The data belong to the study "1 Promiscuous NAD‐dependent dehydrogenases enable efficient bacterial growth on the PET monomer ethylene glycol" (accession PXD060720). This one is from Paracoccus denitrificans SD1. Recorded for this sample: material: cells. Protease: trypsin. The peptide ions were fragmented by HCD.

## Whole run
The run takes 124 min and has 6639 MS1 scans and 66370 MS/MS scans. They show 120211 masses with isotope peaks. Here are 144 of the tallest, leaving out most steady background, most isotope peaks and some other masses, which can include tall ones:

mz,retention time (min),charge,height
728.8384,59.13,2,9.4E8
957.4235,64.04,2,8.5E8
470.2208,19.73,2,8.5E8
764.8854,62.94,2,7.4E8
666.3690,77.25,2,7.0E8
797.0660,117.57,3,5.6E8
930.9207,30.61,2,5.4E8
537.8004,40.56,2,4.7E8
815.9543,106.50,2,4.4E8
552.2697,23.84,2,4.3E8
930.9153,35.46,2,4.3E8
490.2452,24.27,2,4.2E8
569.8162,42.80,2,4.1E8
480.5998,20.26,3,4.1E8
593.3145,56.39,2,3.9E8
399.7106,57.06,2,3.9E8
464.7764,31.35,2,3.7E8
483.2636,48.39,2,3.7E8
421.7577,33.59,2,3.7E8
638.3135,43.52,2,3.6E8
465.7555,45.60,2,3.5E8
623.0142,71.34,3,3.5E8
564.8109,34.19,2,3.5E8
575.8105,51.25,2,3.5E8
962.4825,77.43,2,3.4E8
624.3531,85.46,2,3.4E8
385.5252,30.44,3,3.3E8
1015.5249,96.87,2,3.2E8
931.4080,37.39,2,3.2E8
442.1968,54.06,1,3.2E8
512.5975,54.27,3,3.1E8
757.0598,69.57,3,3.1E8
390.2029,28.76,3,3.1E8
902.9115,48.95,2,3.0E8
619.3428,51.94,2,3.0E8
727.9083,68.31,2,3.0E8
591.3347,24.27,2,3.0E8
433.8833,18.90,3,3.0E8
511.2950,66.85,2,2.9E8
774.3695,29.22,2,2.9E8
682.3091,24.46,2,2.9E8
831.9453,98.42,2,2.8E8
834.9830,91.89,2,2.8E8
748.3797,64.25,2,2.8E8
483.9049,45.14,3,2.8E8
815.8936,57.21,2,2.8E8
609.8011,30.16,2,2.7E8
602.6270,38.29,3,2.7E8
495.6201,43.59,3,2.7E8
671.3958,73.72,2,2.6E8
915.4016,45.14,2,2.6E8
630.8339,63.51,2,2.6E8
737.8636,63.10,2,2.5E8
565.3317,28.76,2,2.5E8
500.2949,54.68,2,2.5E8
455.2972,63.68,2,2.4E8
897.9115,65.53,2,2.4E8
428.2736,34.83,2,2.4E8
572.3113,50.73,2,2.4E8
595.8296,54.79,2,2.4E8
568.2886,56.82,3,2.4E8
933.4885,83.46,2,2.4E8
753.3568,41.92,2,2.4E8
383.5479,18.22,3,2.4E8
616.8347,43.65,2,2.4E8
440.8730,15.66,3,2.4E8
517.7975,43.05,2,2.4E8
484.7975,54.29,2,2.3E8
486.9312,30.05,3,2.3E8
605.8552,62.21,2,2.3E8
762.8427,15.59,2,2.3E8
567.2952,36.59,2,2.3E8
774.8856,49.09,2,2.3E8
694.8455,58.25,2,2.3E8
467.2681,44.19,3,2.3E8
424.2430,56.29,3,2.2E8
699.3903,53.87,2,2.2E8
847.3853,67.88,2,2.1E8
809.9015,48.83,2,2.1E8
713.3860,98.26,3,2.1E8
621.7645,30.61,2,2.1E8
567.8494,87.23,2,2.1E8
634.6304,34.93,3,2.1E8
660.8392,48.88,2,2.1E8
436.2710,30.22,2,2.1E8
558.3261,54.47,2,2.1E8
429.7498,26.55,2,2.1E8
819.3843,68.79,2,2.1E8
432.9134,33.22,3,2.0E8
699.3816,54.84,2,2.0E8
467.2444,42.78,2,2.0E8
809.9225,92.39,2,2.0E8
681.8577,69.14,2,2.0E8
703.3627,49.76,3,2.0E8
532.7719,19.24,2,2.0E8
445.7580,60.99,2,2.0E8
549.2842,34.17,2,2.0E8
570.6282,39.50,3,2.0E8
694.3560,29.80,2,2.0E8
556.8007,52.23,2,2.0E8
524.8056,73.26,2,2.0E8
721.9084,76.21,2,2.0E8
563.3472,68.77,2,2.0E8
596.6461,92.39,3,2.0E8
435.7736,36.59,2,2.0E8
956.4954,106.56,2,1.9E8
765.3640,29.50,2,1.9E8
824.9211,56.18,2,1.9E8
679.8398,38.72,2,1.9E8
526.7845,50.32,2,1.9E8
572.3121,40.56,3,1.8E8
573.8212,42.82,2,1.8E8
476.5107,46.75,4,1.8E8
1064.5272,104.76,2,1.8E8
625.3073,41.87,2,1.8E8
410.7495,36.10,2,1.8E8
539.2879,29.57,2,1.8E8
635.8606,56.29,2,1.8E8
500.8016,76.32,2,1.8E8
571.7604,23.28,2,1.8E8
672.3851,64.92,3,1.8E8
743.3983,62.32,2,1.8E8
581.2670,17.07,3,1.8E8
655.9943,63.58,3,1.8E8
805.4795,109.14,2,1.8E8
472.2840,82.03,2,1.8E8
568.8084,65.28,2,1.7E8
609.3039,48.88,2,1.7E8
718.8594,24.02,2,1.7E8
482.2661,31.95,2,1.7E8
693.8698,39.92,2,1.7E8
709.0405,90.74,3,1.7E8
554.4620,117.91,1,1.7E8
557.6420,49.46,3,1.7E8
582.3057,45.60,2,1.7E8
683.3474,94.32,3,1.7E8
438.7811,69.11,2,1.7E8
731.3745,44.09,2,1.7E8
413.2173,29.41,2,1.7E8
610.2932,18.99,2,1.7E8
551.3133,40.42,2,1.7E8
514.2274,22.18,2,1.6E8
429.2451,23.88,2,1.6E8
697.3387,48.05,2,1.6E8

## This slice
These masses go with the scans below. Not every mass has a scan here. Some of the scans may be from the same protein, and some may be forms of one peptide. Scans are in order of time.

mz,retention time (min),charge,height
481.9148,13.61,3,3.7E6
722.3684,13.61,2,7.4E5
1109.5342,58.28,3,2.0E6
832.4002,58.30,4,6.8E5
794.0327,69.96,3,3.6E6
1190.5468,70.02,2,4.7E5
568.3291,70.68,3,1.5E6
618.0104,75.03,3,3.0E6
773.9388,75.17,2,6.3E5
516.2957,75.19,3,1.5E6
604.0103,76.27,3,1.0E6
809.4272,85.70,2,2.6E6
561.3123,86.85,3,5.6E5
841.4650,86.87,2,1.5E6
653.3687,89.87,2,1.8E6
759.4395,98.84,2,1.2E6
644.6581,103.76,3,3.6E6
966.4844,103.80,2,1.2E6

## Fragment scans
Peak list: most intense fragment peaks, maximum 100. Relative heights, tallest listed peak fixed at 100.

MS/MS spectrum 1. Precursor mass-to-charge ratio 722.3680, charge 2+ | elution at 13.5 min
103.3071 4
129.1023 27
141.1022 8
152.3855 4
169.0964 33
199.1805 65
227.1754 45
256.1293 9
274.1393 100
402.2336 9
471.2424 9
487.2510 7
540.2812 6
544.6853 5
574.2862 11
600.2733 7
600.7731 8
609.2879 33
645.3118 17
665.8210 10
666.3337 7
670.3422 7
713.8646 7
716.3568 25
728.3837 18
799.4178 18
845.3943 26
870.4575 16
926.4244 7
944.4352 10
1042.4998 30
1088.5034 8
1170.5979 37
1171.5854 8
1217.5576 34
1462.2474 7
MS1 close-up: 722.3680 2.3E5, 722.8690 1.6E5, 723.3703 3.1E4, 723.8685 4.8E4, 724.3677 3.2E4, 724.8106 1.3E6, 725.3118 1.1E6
Explained peaks:
mz,ion
274.1393,y3
402.2336,y4
574.2862,y6
645.3118,y7
716.3568,y8
845.3943,y9
487.2510,y10^2
1088.5034,y11
1217.5576,y12
609.2879,y12^2
665.8210,y13^2
227.1754,b2
471.2424,b4
728.3837,b6
799.4178,b7
870.4575,b8
1042.4998,b10
1170.5979,b11
256.1293,y3-H2O
600.2733,y12-H2O^2
600.7731,y12-NH3^2
199.1805,a2
713.8646,prec-NH3^2
141.1022,internal PA-CO
169.0964,internal PA
Leading candidate: LIEDKEAAGDKPAS
Certainty: almost certain, 99%
From: ATPase AAA-2 domain protein (Pden_4012, A1B984)

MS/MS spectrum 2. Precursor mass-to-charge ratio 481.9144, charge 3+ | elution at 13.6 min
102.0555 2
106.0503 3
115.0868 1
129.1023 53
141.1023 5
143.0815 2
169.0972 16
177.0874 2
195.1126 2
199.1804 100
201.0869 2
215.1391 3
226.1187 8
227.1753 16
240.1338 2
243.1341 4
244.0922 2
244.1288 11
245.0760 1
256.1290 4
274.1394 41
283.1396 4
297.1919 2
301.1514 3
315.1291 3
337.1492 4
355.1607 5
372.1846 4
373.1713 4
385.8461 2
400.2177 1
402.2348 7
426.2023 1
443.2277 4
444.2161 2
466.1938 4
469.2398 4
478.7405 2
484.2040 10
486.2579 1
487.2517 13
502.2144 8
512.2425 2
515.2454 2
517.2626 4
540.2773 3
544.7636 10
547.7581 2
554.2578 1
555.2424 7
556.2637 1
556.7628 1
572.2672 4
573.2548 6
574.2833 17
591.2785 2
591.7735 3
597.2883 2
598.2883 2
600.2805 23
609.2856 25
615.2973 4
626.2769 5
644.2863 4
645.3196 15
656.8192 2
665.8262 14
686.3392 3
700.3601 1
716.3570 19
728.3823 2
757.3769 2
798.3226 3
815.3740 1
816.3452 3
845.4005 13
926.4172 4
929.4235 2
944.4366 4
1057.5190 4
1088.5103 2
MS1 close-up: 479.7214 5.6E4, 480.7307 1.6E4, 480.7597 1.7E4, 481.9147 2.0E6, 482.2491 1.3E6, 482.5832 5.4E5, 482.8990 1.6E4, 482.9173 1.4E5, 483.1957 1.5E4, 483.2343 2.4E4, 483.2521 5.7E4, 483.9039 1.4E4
The same neutral mass as scan 1, at another charge and at about the same time. The peaks in common include scan 1's y4, y6, y7, y8, y9, y10^2, y12^2 and y13^2.
Explained peaks:
mz,ion
106.0503,y1
177.0874,y2
274.1394,y3
402.2348,y4
517.2626,y5
574.2833,y6
645.3196,y7
716.3570,y8
845.4005,y9
487.2517,y10^2
544.7636,y11^2
609.2856,y12^2
665.8262,y13^2
227.1753,b2
728.3823,b6
400.2177,b7^2
256.1290,y3-H2O
478.7405,y10-NH3^2
600.2805,y12-H2O^2
656.8192,y13-H2O^2
199.1804,a2
115.0868,internal AA-CO
141.1023,internal PA-CO
143.0815,internal AA
169.0972,internal PA
201.0869,internal EA
215.1391,internal IE-CO
243.1341,internal IE
244.0922,internal AGD
244.1288,internal DK
245.0760,internal ED
297.1919,internal KPA
301.1514,internal GDK
315.1291,internal AAGD
355.1607,internal EDK-H2O
372.1846,internal AGDK
373.1713,internal EDK
486.2579,internal IEDK
502.2144,internal EDKE
102.0555,Imm-E
Leading candidate: LIEDKEAAGDKPAS
Certainty: almost certain, 99%
From: ATPase AAA-2 domain protein (Pden_4012, A1B984)

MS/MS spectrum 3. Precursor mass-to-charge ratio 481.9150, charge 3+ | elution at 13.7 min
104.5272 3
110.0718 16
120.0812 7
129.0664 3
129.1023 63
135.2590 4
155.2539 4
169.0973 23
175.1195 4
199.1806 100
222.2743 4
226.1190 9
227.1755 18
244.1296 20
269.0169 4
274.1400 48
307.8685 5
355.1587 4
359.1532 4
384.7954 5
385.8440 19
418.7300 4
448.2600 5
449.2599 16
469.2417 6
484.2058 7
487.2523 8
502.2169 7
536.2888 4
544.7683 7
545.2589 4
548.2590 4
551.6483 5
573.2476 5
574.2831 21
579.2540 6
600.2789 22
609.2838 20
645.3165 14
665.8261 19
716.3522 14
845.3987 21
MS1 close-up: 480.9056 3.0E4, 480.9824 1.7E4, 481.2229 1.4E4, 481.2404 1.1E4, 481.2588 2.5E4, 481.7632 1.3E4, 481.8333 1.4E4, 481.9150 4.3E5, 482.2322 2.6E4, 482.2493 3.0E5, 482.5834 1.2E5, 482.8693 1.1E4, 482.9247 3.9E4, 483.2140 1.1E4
Same neutral mass as scan 1, in a different charge state and at about the same time. Shared peaks include scan 1's y3, y6, y7, y8, y9, y10^2, y12^2 and y13^2.
Explained peaks:
mz,ion
274.1400,y3
574.2831,y6
645.3165,y7
716.3522,y8
845.3987,y9
487.2523,y10^2
544.7683,y11^2
609.2838,y12^2
665.8261,y13^2
227.1755,b2
600.2789,y12-H2O^2
199.1806,a2
129.0664,internal AG
169.0973,internal PA
244.1296,internal DK
502.2169,internal EDKE
Leading candidate: LIEDKEAAGDKPAS
Certainty: almost certain, 99%
From: ATPase AAA-2 domain protein (Pden_4012, A1B984)

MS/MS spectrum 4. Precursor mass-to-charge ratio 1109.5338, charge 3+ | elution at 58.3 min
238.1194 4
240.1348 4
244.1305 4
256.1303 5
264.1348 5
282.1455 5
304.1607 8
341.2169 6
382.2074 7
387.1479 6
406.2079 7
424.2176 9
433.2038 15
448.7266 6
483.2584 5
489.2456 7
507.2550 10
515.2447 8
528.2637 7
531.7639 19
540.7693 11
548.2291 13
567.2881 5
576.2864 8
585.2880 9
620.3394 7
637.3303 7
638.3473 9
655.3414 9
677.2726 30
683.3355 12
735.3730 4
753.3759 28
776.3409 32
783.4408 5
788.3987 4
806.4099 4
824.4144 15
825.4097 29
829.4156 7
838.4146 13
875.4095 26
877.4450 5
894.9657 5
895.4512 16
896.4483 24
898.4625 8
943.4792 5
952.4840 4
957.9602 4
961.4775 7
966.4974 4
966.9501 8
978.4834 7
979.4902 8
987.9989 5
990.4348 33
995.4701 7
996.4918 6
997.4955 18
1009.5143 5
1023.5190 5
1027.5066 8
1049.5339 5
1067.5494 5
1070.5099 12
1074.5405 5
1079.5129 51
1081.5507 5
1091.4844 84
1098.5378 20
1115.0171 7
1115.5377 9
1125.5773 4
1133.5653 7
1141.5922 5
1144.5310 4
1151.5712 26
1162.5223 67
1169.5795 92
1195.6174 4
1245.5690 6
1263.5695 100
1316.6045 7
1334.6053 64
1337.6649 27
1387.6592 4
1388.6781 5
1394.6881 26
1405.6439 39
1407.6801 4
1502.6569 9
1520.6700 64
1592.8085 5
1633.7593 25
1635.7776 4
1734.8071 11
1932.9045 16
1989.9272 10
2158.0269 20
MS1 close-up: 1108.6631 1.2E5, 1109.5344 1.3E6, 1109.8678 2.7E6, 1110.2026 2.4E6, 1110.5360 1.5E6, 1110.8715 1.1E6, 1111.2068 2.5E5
Explained peaks:
mz,ion
304.1607,y2
433.2038,y3
548.2291,y4
677.2726,y5
776.3409,y6
875.4095,y7
990.4348,y8
1091.4844,y9
1162.5223,y10
1263.5695,y11
1334.6053,y12
1405.6439,y13
1520.6700,y14
1633.7593,y15
1734.8071,y16
1932.9045,y18
966.9501,y18^2
1989.9272,y19
995.4701,y19^2
2158.0269,y21
1079.5129,y21^2
1115.0171,y22^2
387.1479,b4
515.2447,b5
683.3355,b7
825.4097,b9
896.4483,b10
448.7266,b10^2
997.4955,b11
1098.5378,b12
1169.5795,b13
585.2880,b13^2
1337.6649,b15
1394.6881,b16
961.4775,b21^2
1245.5690,y11-H2O
1316.6045,y12-H2O
1502.6569,y14-H2O
1070.5099,y21-H2O^2
979.4902,b11-H2O
540.7693,b12-H2O^2
1151.5712,b13-H2O
576.2864,b13-H2O^2
838.4146,b19-H2O^2
894.9657,b20-H2O^2
895.4512,b20-NH3^2
987.9989,b22-H2O^2
1023.5190,b23-H2O^2
244.1305,a3
655.3414,a7
238.1194,internal GPT-H2O
240.1348,internal PAA
256.1303,internal GPT
382.2074,internal PAAAA
424.2176,internal PAGPT
483.2584,internal PAAAAT
528.2637,internal PTTLD
Leading candidate: AAEDKPAAAATTAPAGPTTLDAATATDVVEDEER
Certainty: almost certain, 99%
From: ATPase AAA-2 domain protein (Pden_4012, A1B984)

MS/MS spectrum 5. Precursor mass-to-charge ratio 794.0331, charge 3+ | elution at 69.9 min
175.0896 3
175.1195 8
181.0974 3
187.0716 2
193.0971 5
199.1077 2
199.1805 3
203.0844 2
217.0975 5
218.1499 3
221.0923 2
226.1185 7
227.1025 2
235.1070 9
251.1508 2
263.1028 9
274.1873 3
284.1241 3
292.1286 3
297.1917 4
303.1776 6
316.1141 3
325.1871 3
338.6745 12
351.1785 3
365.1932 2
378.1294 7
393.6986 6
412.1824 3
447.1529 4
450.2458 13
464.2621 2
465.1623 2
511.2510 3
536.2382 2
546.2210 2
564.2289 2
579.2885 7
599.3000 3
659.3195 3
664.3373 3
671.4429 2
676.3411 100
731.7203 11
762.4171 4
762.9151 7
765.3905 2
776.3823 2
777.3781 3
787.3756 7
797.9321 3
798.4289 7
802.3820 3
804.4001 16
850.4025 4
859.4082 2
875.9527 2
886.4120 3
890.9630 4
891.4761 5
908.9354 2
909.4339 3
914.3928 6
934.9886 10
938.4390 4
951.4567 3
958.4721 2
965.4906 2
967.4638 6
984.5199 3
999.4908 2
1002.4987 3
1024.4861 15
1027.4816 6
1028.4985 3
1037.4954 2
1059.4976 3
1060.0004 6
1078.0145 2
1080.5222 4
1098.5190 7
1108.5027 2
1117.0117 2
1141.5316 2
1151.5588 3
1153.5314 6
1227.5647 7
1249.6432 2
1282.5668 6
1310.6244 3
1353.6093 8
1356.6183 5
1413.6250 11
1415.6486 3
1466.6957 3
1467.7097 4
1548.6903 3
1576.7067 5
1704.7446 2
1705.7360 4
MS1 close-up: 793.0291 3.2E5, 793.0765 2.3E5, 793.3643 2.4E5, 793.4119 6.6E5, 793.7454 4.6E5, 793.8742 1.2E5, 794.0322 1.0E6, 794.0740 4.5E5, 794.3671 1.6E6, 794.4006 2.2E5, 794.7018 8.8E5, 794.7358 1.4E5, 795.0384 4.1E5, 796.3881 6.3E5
Explained peaks:
mz,ion
175.1195,y1
303.1776,y3
450.2458,y4
579.2885,y5
676.3411,y6
338.6745,y6^2
804.4001,y7
967.4638,y8
1024.4861,y9
1153.5314,y10
1282.5668,y11
1353.6093,y12
1466.6957,y13
802.3820,y14^2
859.4082,y15^2
908.9354,y16^2
958.4721,y17^2
1059.4976,y19^2
1117.0117,y20^2
263.1028,b2
378.1294,b3
465.1623,b4
564.2289,b5
914.3928,b8
1027.4816,b9
1098.5190,b10
1227.5647,b11
1356.6183,b12
1413.6250,b13
1704.7446,b15
659.3195,y6-NH3
787.3756,y7-NH3
393.6986,y7-H2O^2
850.4025,y15-H2O^2
1108.5027,y20-NH3^2
447.1529,b4-H2O
546.2210,b5-H2O
235.1070,a2
536.2382,a5
886.4120,a8
999.4908,a9
187.0716,internal EG
193.0971,internal GY-CO
199.1077,internal PE-CO
221.0923,internal GY
226.1185,internal QP
227.1025,internal PE
251.1508,internal HL
292.1286,internal YQ
316.1141,internal EEG
351.1785,internal VNH
365.1932,internal NHL
464.2621,internal VNHL
909.4339,y16^2 isotope
1060.0004,y19^2 isotope
1467.7097,y13 isotope
1705.7360,b15 isotope
Leading candidate: FDDSVVNHLAEEGYQPEFGAR
Certainty: almost certain, 99%
From: ATPase AAA-2 domain protein (Pden_4012, A1B984)

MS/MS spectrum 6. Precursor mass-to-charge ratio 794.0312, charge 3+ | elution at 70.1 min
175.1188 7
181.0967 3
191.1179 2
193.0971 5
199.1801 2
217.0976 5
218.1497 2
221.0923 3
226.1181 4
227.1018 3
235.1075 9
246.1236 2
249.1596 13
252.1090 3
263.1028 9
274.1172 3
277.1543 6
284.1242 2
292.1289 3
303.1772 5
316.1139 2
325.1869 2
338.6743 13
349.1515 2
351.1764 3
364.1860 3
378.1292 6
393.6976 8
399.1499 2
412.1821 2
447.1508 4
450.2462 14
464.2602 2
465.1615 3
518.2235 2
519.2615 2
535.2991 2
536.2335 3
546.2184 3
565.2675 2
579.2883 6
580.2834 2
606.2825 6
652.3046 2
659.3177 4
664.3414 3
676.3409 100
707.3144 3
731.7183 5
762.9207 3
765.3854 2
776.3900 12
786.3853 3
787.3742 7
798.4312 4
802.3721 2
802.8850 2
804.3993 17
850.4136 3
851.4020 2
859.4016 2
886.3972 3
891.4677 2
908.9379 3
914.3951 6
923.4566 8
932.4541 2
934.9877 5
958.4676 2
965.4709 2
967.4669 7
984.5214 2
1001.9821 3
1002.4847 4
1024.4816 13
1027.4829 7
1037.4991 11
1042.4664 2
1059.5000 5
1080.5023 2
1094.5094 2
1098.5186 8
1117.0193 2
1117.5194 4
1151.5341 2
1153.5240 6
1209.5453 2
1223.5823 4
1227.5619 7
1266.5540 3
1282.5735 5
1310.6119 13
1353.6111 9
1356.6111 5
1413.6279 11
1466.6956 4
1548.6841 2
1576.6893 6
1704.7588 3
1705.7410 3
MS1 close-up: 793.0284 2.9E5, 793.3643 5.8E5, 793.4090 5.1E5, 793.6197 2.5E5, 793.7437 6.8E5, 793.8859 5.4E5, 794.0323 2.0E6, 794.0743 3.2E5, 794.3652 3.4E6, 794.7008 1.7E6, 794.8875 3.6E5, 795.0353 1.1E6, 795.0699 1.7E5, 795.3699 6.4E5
The same precursor as scan 5 and at about the same time. Recurring here: that scan's y12, y13, y14^2, y15^2, y16^2, y17^2, y19^2 and y20^2.
Explained peaks:
mz,ion
175.1188,y1
303.1772,y3
450.2462,y4
579.2883,y5
676.3409,y6
338.6743,y6^2
804.3993,y7
967.4669,y8
1024.4816,y9
1153.5240,y10
1282.5735,y11
1353.6111,y12
1466.6956,y13
802.3721,y14^2
859.4016,y15^2
908.9379,y16^2
958.4676,y17^2
1001.9821,y18^2
1059.5000,y19^2
1117.0193,y20^2
263.1028,b2
378.1292,b3
465.1615,b4
914.3951,b8
1027.4829,b9
1098.5186,b10
1227.5619,b11
1356.6111,b12
1413.6279,b13
707.3144,b13^2
1576.6893,b14
1704.7588,b15
659.3177,y6-NH3
786.3853,y7-H2O
787.3742,y7-NH3
393.6976,y7-H2O^2
447.1508,b4-H2O
546.2184,b5-H2O
1080.5023,b10-H2O
1209.5453,b11-H2O
235.1075,a2
193.0971,internal GY-CO
221.0923,internal GY
226.1181,internal QP
227.1018,internal PE
252.1090,internal NH
292.1289,internal YQ
316.1139,internal EEG
349.1515,internal GYQ
351.1764,internal VNH
464.2602,internal VNHL
518.2235,internal YQPE
1002.4847,y18^2 isotope
1117.5194,y20^2 isotope
Leading candidate: FDDSVVNHLAEEGYQPEFGAR
Certainty: almost certain, 99%
From: ATPase AAA-2 domain protein (Pden_4012, A1B984)

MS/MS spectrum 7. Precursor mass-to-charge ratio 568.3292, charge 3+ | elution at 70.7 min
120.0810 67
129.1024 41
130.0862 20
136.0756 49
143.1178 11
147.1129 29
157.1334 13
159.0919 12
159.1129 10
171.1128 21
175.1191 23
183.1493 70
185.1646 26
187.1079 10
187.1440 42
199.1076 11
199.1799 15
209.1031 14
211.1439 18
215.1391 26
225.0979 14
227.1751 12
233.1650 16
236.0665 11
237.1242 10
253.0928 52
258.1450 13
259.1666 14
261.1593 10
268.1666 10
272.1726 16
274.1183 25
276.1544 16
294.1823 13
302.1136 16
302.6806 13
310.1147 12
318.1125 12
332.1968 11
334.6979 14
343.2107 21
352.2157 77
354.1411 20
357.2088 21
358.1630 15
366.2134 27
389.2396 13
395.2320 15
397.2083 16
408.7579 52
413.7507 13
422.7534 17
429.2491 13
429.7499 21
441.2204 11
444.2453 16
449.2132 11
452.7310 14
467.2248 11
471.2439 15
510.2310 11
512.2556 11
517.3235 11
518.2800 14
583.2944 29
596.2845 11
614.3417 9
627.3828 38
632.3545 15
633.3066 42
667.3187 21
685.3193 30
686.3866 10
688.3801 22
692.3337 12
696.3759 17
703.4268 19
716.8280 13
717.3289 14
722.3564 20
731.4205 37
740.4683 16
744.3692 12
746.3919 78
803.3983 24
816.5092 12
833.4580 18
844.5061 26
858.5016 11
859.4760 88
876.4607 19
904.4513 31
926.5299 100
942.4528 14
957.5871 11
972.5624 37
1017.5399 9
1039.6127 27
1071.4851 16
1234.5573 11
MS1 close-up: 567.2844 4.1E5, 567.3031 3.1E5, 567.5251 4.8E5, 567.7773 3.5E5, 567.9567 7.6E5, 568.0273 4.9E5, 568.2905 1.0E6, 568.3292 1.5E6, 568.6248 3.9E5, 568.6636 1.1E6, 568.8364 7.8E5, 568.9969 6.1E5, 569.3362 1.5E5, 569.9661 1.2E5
Explained peaks:
mz,ion
147.1129,y1
276.1544,y2
389.2396,y3
518.2800,y4
633.3066,y5
746.3919,y6
859.4760,y7
972.5624,y8
632.3545,b5
731.4205,b6
366.2134,b6^2
844.5061,b7
422.7534,b7^2
957.5871,b8
129.1024,y1-H2O
130.0862,y1-NH3
258.1450,y2-H2O
614.3417,b5-H2O
357.2088,b6-H2O^2
413.7507,b7-H2O^2
703.4268,a6
816.5092,a7
358.1630,internal LDE
471.2439,internal LLDE
136.0756,Imm-Y
Leading candidate: RKPYSVILLDEIEK
Certainty: almost certain, 99%
From: ATPase AAA-2 domain protein (Pden_4012, A1B984)
Likely co-fragmented peptide: DHTLFALTDGHVTFK [z=3] - b2 253.0928, y2 294.1823, b3 354.1411, y3 395.2320, b4 467.2248, y6 688.3801, y7 803.3983, y8 904.4513, y9 1017.5399

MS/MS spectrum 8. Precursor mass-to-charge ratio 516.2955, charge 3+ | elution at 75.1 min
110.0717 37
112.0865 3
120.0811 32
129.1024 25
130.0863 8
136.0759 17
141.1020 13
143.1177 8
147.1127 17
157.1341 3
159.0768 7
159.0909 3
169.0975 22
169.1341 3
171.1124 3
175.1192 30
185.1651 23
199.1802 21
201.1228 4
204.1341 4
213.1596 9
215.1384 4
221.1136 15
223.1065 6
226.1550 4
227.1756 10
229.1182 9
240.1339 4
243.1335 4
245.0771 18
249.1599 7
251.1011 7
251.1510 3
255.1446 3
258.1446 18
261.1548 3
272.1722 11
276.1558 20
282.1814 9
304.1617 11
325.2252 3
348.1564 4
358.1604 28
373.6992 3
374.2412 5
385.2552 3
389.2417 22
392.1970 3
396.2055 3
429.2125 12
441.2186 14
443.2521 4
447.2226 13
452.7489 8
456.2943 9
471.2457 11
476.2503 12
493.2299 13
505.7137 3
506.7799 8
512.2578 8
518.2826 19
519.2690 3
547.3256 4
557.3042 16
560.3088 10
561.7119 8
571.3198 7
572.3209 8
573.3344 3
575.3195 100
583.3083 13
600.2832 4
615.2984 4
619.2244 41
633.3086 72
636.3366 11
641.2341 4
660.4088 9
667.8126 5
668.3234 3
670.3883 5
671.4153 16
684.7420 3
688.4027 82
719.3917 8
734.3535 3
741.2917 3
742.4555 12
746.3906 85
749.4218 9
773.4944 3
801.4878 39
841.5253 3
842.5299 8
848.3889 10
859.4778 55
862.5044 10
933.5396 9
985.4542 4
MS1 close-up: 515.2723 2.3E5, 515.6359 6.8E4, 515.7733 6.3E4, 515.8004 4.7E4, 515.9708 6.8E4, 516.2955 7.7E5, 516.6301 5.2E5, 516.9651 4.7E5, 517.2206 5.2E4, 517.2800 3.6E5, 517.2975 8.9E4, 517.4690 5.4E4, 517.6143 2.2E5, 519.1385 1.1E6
Relative to scan 7, this peptide measures about 156.10 Da lighter. Shared peaks include scan 7's y1, y2, y3, y4, y5, y6 and y7. Moved by the same mass: scan 7's b5 to 476.2503 (b4 here), b6 to 575.3195 (b5 here), b7 to 688.4027 (b6 here), b8 to 801.4878 (b7 here).
Explained peaks:
mz,ion
147.1127,y1
276.1558,y2
389.2417,y3
518.2826,y4
633.3086,y5
746.3906,y6
373.6992,y6^2
859.4778,y7
226.1550,b2
476.2503,b4
575.3195,b5
688.4027,b6
801.4878,b7
129.1024,y1-H2O
130.0863,y1-NH3
258.1446,y2-H2O
615.2984,y5-H2O
557.3042,b5-H2O
670.3883,b6-H2O
547.3256,a5
660.4088,a6
773.4944,a7
185.1651,internal VI-CO
199.1802,internal IL-CO
201.1228,internal LD-CO
213.1596,internal VI
215.1384,internal EI-CO
223.1065,internal YS-CO
227.1756,internal IL
229.1182,internal LD
243.1335,internal EI
245.0771,internal DE
251.1011,internal YS
348.1564,internal PYS
358.1604,internal LDE
447.2226,internal PYSV
471.2457,internal LLDE
560.3088,internal PYSVI
136.0759,Imm-Y
Leading candidate: KPYSVILLDEIEK
Certainty: almost certain, 99%
From: ATPase AAA-2 domain protein (Pden_4012, A1B984)

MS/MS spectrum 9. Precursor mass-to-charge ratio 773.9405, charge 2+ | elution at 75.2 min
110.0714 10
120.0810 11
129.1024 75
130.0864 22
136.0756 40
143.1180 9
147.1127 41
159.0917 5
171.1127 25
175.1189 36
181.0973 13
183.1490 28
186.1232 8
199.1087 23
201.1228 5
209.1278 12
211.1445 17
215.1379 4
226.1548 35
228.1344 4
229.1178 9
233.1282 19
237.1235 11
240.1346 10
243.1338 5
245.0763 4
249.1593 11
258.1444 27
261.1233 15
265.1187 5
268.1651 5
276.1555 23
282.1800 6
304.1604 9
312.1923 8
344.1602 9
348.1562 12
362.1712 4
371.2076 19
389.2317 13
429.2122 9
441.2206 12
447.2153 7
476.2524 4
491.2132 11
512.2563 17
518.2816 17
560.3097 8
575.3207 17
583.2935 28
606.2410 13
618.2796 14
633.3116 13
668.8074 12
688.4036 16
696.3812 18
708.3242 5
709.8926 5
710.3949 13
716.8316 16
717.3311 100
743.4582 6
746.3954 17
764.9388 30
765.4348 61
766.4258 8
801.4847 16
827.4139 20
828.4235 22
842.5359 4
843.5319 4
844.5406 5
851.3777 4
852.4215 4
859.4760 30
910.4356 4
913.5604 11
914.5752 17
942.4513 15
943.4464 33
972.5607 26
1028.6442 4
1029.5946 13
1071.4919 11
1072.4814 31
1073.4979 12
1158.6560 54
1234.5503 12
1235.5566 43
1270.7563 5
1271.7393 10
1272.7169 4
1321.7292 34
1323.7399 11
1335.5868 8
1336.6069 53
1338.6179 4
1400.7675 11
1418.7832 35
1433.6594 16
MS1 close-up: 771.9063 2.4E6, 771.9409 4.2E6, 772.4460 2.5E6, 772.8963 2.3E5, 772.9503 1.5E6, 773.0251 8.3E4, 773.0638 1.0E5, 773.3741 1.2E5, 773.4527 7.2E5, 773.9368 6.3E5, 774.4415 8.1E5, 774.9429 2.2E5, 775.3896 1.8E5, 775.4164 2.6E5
The same neutral mass as scan 8, in a different charge state and at about the same time. Shared peaks include scan 8's b7, y1, y2, y3, y4, y5, y6 and y7.
Explained peaks:
mz,ion
147.1127,y1
276.1555,y2
389.2317,y3
518.2816,y4
633.3116,y5
746.3954,y6
859.4760,y7
972.5607,y8
1321.7292,y11
1418.7832,y12
709.8926,y12^2
226.1548,b2
476.2524,b4
575.3207,b5
688.4036,b6
801.4847,b7
914.5752,b8
1029.5946,b9
1158.6560,b10
1271.7393,b11
1400.7675,b12
129.1024,y1-H2O
130.0864,y1-NH3
258.1444,y2-H2O
209.1278,b2-NH3
371.2076,b3-H2O
764.9388,prec-H2O^2
765.4348,prec-NH3^2
348.1562,internal PYS
560.3097,internal PYSVI
136.0756,Imm-Y
Leading candidate: KPYSVILLDEIEK
Certainty: almost certain, 99%
From: ATPase AAA-2 domain protein (Pden_4012, A1B984)

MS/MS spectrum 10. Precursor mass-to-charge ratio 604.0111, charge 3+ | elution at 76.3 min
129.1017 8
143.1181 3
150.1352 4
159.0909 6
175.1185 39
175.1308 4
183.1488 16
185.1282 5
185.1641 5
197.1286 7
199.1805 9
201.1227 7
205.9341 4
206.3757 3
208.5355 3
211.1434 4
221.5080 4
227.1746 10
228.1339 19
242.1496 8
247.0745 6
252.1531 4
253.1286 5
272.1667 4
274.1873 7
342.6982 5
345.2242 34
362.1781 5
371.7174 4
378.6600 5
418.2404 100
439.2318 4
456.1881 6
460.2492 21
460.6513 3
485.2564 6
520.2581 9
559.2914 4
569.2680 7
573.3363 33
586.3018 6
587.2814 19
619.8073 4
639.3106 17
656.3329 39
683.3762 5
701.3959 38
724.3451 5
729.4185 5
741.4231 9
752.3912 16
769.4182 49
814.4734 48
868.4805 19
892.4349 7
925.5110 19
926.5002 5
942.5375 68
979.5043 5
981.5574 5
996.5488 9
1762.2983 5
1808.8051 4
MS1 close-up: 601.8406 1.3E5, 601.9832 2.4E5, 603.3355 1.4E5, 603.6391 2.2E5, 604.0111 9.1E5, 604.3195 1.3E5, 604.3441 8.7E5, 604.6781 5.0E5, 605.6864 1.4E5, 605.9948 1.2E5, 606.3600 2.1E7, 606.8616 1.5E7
Explained peaks:
mz,ion
175.1185,y1
345.2242,y3
460.2492,y4
573.3363,y5
701.3959,y6
814.4734,y7
942.5375,y8
656.3329,b6
769.4182,b7
868.4805,b8
996.5488,b9
683.3762,y6-H2O
925.5110,y8-NH3
639.3106,b6-NH3
752.3912,b7-NH3
979.5043,b9-NH3
741.4231,a7
228.1339,internal NI
242.1496,internal QL
Leading candidate: KNEIGNIVQLQLDGIR
Certainty: almost certain, 99%
From: ATPase AAA-2 domain protein (Pden_4012, A1B984)

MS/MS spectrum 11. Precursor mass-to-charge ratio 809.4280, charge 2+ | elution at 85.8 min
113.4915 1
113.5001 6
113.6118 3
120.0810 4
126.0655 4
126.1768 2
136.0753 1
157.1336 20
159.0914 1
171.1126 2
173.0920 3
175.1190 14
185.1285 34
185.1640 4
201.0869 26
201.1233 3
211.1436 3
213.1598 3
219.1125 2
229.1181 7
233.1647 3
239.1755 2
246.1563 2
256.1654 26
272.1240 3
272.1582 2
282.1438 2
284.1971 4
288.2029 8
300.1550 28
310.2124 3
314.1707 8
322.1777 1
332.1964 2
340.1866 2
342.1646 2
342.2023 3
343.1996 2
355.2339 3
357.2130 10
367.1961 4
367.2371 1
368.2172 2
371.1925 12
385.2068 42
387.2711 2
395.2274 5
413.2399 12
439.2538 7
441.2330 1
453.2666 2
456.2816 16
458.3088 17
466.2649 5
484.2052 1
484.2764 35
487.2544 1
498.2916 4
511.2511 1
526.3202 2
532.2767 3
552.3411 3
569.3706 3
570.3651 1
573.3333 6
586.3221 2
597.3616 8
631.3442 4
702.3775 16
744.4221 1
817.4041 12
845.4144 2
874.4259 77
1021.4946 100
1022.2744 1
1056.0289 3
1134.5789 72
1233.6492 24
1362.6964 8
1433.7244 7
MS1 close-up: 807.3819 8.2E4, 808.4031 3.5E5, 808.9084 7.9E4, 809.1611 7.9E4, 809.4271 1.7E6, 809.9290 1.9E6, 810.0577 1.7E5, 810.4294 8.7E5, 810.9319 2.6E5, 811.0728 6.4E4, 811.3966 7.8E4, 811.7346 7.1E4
Explained peaks:
mz,ion
175.1190,y1
288.2029,y2
387.2711,y3
458.3088,y4
573.3333,y5
702.3775,y6
817.4041,y7
874.4259,y8
1021.4946,y9
511.2511,y9^2
1134.5789,y10
1233.6492,y11
1362.6964,y12
1433.7244,y13
185.1285,b2
256.1654,b3
385.2068,b4
484.2764,b5
597.3616,b6
744.4221,b7
367.1961,b4-H2O
466.2649,b5-H2O
157.1336,a2
357.2130,a4
456.2816,a5
171.1126,internal AV
173.0920,internal AE-CO
185.1640,internal VI-CO
201.0869,internal AE
201.1233,internal EV-CO
213.1598,internal VI
229.1181,internal EV
282.1438,internal AEV-H2O
284.1971,internal AVI
300.1550,internal AEV
314.1707,internal LAE
342.2023,internal EVI
413.2399,internal LAEV
120.0810,Imm-F
Leading candidate: ALAEVIFGDEDAVIR
Certainty: almost certain, 99%
From: ATPase AAA-2 domain protein (Pden_4012, A1B984)

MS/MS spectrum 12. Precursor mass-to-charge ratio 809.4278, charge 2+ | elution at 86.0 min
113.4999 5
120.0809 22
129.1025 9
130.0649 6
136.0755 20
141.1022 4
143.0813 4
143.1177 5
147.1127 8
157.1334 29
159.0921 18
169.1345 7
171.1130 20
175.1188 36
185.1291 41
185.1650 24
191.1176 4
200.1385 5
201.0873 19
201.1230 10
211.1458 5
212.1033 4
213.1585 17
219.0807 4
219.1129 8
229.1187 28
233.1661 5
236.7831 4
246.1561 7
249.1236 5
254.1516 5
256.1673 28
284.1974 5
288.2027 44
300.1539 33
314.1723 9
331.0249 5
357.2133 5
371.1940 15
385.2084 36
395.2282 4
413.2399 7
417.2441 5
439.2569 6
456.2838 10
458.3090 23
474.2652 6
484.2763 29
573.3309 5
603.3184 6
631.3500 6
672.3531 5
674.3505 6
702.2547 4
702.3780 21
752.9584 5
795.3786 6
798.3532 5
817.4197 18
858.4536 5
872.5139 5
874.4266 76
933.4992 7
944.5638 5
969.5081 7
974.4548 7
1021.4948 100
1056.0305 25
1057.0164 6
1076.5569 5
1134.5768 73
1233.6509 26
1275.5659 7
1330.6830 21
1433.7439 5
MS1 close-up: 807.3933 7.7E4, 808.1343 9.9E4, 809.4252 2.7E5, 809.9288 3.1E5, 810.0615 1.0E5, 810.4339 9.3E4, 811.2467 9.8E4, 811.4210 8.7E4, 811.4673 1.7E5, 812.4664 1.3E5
Same precursor as scan 11 and at about the same time. The peaks in common include scan 11's y2, y4, y5, y6, y8, y9, y10 and y11.
Explained peaks:
mz,ion
175.1188,y1
288.2027,y2
458.3090,y4
573.3309,y5
702.3780,y6
874.4266,y8
1021.4948,y9
1134.5768,y10
1233.6509,y11
185.1291,b2
256.1673,b3
385.2084,b4
484.2763,b5
157.1334,a2
357.2133,a4
456.2838,a5
143.1177,internal AV-CO
171.1130,internal AV
185.1650,internal VI-CO
201.0873,internal AE
201.1230,internal EV-CO
213.1585,internal VI
229.1187,internal EV
284.1974,internal AVI
300.1539,internal AEV
314.1723,internal LAE
413.2399,internal LAEV
120.0809,Imm-F
Leading candidate: ALAEVIFGDEDAVIR
Certainty: almost certain, 99%
From: ATPase AAA-2 domain protein (Pden_4012, A1B984)

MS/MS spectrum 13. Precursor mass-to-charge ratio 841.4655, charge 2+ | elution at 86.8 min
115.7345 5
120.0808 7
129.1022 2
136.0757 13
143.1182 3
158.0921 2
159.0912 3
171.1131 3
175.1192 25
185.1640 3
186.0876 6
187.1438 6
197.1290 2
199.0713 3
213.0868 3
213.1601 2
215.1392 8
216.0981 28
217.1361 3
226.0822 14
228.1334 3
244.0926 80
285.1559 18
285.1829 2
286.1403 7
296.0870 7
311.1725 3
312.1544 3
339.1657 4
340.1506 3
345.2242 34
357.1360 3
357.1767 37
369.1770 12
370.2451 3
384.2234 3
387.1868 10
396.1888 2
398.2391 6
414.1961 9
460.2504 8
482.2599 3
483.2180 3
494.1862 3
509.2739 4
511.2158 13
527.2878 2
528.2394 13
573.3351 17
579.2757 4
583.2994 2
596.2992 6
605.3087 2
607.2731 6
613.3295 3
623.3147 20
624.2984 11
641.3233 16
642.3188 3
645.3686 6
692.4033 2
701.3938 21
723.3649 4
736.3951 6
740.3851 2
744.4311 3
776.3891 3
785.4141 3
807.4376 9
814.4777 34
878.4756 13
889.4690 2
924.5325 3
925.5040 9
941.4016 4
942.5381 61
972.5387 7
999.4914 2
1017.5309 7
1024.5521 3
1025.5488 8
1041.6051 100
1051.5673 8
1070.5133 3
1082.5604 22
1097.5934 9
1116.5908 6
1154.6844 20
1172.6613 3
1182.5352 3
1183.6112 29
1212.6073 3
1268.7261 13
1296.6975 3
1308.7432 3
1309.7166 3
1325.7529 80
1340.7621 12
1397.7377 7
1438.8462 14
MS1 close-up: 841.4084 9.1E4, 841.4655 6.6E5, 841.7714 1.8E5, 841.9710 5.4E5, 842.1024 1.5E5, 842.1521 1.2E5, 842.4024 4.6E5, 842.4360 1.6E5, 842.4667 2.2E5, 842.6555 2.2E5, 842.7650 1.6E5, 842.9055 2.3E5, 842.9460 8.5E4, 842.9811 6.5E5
Relative to scan 10, the neutral mass is about 128.10 Da lighter. Recurring here: that scan's y1, y3, y4, y5, y6, y7 and y8. Moved by the same mass: that scan's b6 to 528.2394 (b5 here), b7 to 641.3233 (b6 here), b8 to 740.3851 (b7 here).
Explained peaks:
mz,ion
175.1192,y1
345.2242,y3
460.2504,y4
573.3351,y5
701.3938,y6
814.4777,y7
942.5381,y8
1041.6051,y9
1154.6844,y10
1268.7261,y11
1325.7529,y12
1438.8462,y13
244.0926,b2
357.1767,b3
414.1961,b4
528.2394,b5
641.3233,b6
740.3851,b7
158.0921,y1-NH3
924.5325,y8-H2O
925.5040,y8-NH3
226.0822,b2-H2O
339.1657,b3-H2O
340.1506,b3-NH3
396.1888,b4-H2O
511.2158,b5-NH3
623.3147,b6-H2O
624.2984,b6-NH3
723.3649,b7-NH3
216.0981,a2
613.3295,a6
143.1182,internal IG-CO
171.1131,internal IG
185.1640,internal IV-CO
213.1601,internal IV
228.1334,internal NI
285.1559,internal IGN
286.1403,internal LDG
384.2234,internal GNIV
398.2391,internal IGNI
Leading candidate: NEIGNIVQLQLDGIR
Certainty: almost certain, 99%
From: ATPase AAA-2 domain protein (Pden_4012, A1B984)

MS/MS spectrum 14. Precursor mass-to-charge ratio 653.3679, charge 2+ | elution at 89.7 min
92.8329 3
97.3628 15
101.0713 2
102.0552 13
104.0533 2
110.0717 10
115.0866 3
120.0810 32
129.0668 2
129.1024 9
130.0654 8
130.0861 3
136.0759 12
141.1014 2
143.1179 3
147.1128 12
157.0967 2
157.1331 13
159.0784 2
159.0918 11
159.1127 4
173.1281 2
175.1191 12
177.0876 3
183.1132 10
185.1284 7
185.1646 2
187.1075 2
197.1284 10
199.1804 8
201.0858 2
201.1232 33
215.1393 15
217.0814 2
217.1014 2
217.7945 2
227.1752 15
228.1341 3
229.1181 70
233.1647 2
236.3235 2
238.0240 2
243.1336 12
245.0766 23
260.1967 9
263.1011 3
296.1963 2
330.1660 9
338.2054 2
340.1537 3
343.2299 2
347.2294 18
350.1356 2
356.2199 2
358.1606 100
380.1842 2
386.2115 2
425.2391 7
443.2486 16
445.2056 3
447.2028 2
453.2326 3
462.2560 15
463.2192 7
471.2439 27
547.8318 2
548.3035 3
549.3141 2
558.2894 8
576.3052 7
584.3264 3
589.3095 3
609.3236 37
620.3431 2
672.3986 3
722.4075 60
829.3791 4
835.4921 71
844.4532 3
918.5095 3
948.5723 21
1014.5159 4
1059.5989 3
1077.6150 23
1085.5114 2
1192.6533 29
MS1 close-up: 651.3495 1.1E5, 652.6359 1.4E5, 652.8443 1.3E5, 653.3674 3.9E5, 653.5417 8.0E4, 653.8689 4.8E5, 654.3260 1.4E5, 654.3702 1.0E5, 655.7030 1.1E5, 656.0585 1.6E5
Explained peaks:
mz,ion
147.1128,y1
260.1967,y2
347.2294,y3
462.2560,y4
609.3236,y5
722.4075,y6
835.4921,y7
948.5723,y8
1077.6150,y9
1192.6533,y10
229.1181,b2
358.1606,b3
471.2439,b4
584.3264,b5
129.1024,y1-H2O
130.0861,y1-NH3
1059.5989,y9-H2O
340.1537,b3-H2O
453.2326,b4-H2O
201.1232,a2
330.1660,a3
443.2486,a4
199.1804,internal II-CO
215.1393,internal EI-CO
217.0814,internal DE-CO
227.1752,internal II
243.1336,internal EI
245.0766,internal DE
263.1011,internal FD
338.2054,internal EII-H2O
350.1356,internal FDS
356.2199,internal EII
463.2192,internal IFDS
102.0552,Imm-E
120.0810,Imm-F
Leading candidate: IDEIIIFDSLK
Certainty: almost certain, 99%
From: ATPase AAA-2 domain protein (Pden_4012, A1B984)

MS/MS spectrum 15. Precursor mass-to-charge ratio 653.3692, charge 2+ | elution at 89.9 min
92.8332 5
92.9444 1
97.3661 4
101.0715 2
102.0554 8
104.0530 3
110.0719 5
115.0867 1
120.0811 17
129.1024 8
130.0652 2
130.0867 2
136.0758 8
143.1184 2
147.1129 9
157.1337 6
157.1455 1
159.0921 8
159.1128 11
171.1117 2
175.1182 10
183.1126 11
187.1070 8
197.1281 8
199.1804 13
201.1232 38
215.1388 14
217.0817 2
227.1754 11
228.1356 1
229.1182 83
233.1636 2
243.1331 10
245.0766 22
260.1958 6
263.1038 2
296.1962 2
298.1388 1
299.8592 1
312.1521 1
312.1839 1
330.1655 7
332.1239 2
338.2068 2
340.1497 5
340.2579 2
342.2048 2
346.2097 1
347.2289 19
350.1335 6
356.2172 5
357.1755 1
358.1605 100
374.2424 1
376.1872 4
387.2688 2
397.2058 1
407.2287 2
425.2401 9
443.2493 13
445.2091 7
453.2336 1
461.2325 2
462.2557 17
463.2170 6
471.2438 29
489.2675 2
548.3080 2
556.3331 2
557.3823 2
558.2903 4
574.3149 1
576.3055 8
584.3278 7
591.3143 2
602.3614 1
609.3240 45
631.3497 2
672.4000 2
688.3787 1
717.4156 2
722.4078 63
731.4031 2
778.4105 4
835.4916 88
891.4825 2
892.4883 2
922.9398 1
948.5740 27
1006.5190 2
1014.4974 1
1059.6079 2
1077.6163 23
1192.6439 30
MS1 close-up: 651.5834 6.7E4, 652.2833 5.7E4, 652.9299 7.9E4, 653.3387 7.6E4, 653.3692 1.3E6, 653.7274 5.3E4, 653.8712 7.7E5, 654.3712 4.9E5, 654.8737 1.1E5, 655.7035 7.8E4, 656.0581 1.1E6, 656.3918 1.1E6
The same precursor as scan 14 and at about the same time. Recurring here: that scan's y3, y4, y5, y6, y7, y8, y9 and y10.
Explained peaks:
mz,ion
147.1129,y1
260.1958,y2
347.2289,y3
462.2557,y4
609.3240,y5
722.4078,y6
835.4916,y7
948.5740,y8
1077.6163,y9
1192.6439,y10
229.1182,b2
358.1605,b3
471.2438,b4
584.3278,b5
129.1024,y1-H2O
130.0867,y1-NH3
591.3143,y5-H2O
1059.6079,y9-H2O
340.1497,b3-H2O
453.2336,b4-H2O
201.1232,a2
330.1655,a3
443.2493,a4
556.3331,a5
199.1804,internal II-CO
215.1388,internal EI-CO
217.0817,internal DE-CO
227.1754,internal II
243.1331,internal EI
245.0766,internal DE
263.1038,internal FD
332.1239,internal FDS-H2O
338.2068,internal EII-H2O
340.2579,internal III
350.1335,internal FDS
356.2172,internal EII
374.2424,internal IIF
376.1872,internal IFD
463.2170,internal IFDS
489.2675,internal IIFD
102.0554,Imm-E
120.0811,Imm-F
Leading candidate: IDEIIIFDSLK
Certainty: almost certain, 99%
From: ATPase AAA-2 domain protein (Pden_4012, A1B984)

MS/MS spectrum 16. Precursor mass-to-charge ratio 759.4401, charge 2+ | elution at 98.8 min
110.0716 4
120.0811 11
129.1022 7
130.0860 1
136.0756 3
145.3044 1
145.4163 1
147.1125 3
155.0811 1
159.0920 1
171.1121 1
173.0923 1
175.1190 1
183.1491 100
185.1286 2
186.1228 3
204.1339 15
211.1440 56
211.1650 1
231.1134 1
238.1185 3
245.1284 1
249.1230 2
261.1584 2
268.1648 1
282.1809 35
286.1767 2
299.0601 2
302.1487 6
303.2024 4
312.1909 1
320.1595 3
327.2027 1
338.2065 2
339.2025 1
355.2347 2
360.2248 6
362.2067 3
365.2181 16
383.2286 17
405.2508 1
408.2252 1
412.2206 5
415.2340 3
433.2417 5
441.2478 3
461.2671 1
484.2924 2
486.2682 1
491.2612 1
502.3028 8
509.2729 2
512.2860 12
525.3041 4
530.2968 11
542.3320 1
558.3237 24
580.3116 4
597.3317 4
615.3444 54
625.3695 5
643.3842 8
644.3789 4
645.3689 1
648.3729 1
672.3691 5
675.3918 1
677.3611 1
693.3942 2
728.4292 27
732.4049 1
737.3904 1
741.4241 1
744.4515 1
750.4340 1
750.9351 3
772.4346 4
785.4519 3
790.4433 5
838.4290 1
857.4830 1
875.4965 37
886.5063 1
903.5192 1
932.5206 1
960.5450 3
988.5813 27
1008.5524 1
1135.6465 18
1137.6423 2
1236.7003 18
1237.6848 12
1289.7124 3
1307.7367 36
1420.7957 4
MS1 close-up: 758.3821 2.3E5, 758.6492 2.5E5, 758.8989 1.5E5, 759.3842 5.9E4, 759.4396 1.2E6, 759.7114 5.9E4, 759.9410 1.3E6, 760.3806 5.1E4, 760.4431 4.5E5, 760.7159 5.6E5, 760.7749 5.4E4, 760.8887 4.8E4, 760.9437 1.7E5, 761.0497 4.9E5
Explained peaks:
mz,ion
147.1125,y1
204.1339,y2
303.2024,y3
360.2248,y4
461.2671,y5
558.3237,y6
615.3444,y7
728.4292,y8
875.4965,y9
988.5813,y10
1135.6465,y11
1236.7003,y12
1307.7367,y13
211.1440,b2
282.1809,b3
383.2286,b4
530.2968,b5
643.3842,b6
790.4433,b7
960.5450,b9
129.1022,y1-H2O
130.0860,y1-NH3
186.1228,y2-H2O
286.1767,y3-NH3
597.3317,y7-H2O
857.4830,y9-H2O
1289.7124,y13-H2O
645.3689,y13-H2O^2
365.2181,b4-H2O
512.2860,b5-H2O
625.3695,b6-H2O
772.4346,b7-H2O
183.1491,a2
355.2347,a4
502.3028,a5
750.4340,prec-H2O^2
155.0811,internal GP
171.1121,internal LG
173.0923,internal AT
185.1286,internal IA
231.1134,internal TF-H2O
249.1230,internal TF
261.1584,internal FL
268.1648,internal LGP
302.1487,internal ATF-H2O
320.1595,internal ATF
362.2067,internal TFL
408.2252,internal FLF
412.2206,internal PTGVG
415.2340,internal FLGP
433.2417,internal IATF
509.2729,internal TFLF
120.0811,Imm-F
Leading candidate: PIATFLFLGPTGVGK
Certainty: almost certain, 99%
From: ATPase AAA-2 domain protein (Pden_4012, A1B984)

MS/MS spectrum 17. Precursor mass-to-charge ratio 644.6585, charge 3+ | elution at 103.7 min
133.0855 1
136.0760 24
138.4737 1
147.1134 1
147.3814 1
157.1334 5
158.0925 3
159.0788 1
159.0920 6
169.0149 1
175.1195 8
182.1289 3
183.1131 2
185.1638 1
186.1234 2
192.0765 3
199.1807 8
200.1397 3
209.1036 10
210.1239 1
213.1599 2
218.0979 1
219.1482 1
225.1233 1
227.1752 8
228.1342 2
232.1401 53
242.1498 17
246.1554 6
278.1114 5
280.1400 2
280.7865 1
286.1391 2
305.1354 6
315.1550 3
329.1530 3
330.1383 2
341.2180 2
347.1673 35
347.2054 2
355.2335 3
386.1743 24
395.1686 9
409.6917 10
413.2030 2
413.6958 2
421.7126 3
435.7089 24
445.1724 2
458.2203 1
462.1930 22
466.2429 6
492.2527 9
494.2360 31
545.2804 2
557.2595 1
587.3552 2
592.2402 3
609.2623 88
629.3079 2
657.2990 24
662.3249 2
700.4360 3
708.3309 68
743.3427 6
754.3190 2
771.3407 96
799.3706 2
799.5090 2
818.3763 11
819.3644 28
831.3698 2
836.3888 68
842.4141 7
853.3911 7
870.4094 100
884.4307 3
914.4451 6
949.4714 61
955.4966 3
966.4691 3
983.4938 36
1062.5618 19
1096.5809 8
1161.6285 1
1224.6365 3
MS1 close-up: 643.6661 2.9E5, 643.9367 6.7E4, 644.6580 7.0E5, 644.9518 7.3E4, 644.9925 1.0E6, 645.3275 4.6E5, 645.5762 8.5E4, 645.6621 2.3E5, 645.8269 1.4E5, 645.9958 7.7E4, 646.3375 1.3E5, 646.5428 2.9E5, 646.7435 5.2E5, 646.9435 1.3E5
Explained peaks:
mz,ion
175.1195,y1
232.1401,y2
347.1673,y3
462.1930,y4
609.2623,y5
305.1354,y5^2
708.3309,y6
836.3888,y7
949.4714,y8
1062.5618,y9
1161.6285,y10
209.1036,b2
280.1400,b3
395.1686,b4
494.2360,b5
657.2990,b6
329.1530,b6^2
771.3407,b7
386.1743,b7^2
870.4094,b8
435.7089,b8^2
983.4938,b9
492.2527,b9^2
1096.5809,b10
1224.6365,b11
158.0925,y1-NH3
330.1383,y3-NH3
445.1724,y4-NH3
592.2402,y5-NH3
818.3763,y7-H2O
819.3644,y7-NH3
409.6917,y7-H2O^2
754.3190,b7-NH3
853.3911,b8-NH3
966.4691,b9-NH3
466.2429,a5
629.3079,a6
743.3427,a7
842.4141,a8
955.4966,a9
185.1638,internal VL-CO
199.1807,internal LL-CO
200.1397,internal QV-CO
213.1599,internal VL
227.1752,internal LL
228.1342,internal QV
242.1498,internal LQ
278.1114,internal YN
286.1391,internal ADV
341.2180,internal LQV
355.2335,internal LLQ
136.0760,Imm-Y
Leading candidate: AHADVYNVLLQVFDDGR
Certainty: almost certain, 99%
From: ATPase AAA-2 domain protein (Pden_4012, A1B984)

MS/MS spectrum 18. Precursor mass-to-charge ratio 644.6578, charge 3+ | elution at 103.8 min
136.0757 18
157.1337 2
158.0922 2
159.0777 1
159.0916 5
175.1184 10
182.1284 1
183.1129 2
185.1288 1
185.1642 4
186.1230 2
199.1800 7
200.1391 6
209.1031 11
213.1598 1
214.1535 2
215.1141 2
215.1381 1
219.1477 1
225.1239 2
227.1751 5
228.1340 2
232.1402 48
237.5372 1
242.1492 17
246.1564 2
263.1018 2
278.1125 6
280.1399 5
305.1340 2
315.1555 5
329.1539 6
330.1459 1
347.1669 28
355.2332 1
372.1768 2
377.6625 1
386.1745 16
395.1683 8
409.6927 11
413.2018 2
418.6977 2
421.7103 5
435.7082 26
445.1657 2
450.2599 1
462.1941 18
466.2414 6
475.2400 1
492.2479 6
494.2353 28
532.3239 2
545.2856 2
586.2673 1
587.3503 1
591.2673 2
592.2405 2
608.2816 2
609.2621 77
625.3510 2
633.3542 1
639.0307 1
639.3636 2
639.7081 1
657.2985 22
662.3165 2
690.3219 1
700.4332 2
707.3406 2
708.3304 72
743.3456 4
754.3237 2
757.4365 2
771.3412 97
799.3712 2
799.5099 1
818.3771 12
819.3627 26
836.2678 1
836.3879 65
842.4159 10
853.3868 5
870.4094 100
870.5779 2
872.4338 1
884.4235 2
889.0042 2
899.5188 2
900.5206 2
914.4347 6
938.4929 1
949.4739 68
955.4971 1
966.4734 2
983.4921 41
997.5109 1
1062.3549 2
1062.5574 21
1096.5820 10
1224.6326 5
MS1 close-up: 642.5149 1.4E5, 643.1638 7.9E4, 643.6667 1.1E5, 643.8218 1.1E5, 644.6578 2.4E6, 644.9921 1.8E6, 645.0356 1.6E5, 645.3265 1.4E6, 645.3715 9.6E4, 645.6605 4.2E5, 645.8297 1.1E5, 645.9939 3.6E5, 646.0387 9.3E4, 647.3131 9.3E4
The same precursor as scan 17 and at about the same time. Recurring here: that scan's y3, y4, y5, y5^2, y6, y7, y8 and y9.
Explained peaks:
mz,ion
175.1184,y1
232.1402,y2
347.1669,y3
462.1941,y4
609.2621,y5
305.1340,y5^2
708.3304,y6
836.3879,y7
418.6977,y7^2
949.4739,y8
475.2400,y8^2
1062.5574,y9
209.1031,b2
280.1399,b3
395.1683,b4
494.2353,b5
657.2985,b6
329.1539,b6^2
771.3412,b7
386.1745,b7^2
870.4094,b8
435.7082,b8^2
983.4921,b9
492.2479,b9^2
1096.5820,b10
1224.6326,b11
158.0922,y1-NH3
215.1141,y2-NH3
445.1657,y4-NH3
592.2405,y5-NH3
690.3219,y6-H2O
818.3771,y7-H2O
819.3627,y7-NH3
409.6927,y7-H2O^2
377.6625,b7-NH3^2
853.3868,b8-NH3
966.4734,b9-NH3
466.2414,a5
743.3456,a7
842.4159,a8
955.4971,a9
185.1642,internal VL-CO
199.1800,internal LL-CO
200.1391,internal QV-CO
213.1598,internal VL
214.1535,internal LQ-CO
227.1751,internal LL
228.1340,internal QV
242.1492,internal LQ
263.1018,internal FD
278.1125,internal YN
355.2332,internal LLQ
136.0757,Imm-Y
Leading candidate: AHADVYNVLLQVFDDGR
Certainty: almost certain, 99%
From: ATPase AAA-2 domain protein (Pden_4012, A1B984)

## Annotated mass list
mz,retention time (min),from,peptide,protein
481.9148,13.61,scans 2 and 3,LIEDKEAAGDKPAS,ATPase AAA-2 domain protein (A1B984)
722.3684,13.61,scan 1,LIEDKEAAGDKPAS,ATPase AAA-2 domain protein (A1B984)
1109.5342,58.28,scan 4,AAEDKPAAAATTAPAGPTTLDAATATDVVEDEER,ATPase AAA-2 domain protein (A1B984)
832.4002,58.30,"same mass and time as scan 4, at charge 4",AAEDKPAAAATTAPAGPTTLDAATATDVVEDEER,ATPase AAA-2 domain protein (A1B984)
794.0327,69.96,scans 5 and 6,FDDSVVNHLAEEGYQPEFGAR,ATPase AAA-2 domain protein (A1B984)
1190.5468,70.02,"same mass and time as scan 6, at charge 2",FDDSVVNHLAEEGYQPEFGAR,ATPase AAA-2 domain protein (A1B984)
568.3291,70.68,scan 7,RKPYSVILLDEIEK,ATPase AAA-2 domain protein (A1B984)
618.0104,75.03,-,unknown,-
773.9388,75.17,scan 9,KPYSVILLDEIEK,ATPase AAA-2 domain protein (A1B984)
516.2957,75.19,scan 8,KPYSVILLDEIEK,ATPase AAA-2 domain protein (A1B984)
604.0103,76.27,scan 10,KNEIGNIVQLQLDGIR,ATPase AAA-2 domain protein (A1B984)
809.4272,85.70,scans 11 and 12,ALAEVIFGDEDAVIR,ATPase AAA-2 domain protein (A1B984)
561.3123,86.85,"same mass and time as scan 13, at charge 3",NEIGNIVQLQLDGIR,ATPase AAA-2 domain protein (A1B984)
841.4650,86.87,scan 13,NEIGNIVQLQLDGIR,ATPase AAA-2 domain protein (A1B984)
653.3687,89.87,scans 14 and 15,IDEIIIFDSLK,ATPase AAA-2 domain protein (A1B984)
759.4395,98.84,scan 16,PIATFLFLGPTGVGK,ATPase AAA-2 domain protein (A1B984)
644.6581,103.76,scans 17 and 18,AHADVYNVLLQVFDDGR,ATPase AAA-2 domain protein (A1B984)
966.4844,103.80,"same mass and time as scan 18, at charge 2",AHADVYNVLLQVFDDGR,ATPase AAA-2 domain protein (A1B984)

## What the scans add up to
- Scans 1, 2, 3, 4, 5, 6, 7, 8, 9, 10, 11, 12, 13, 14, 15, 16, 17 and 18: 11 peptides of ATPase AAA-2 domain protein (Pden_4012, A1B984). These scans cover residues 629-643, 649-663, 700-730, 788-814, 826-846, 892-925 and 940-953 of its 953 residues.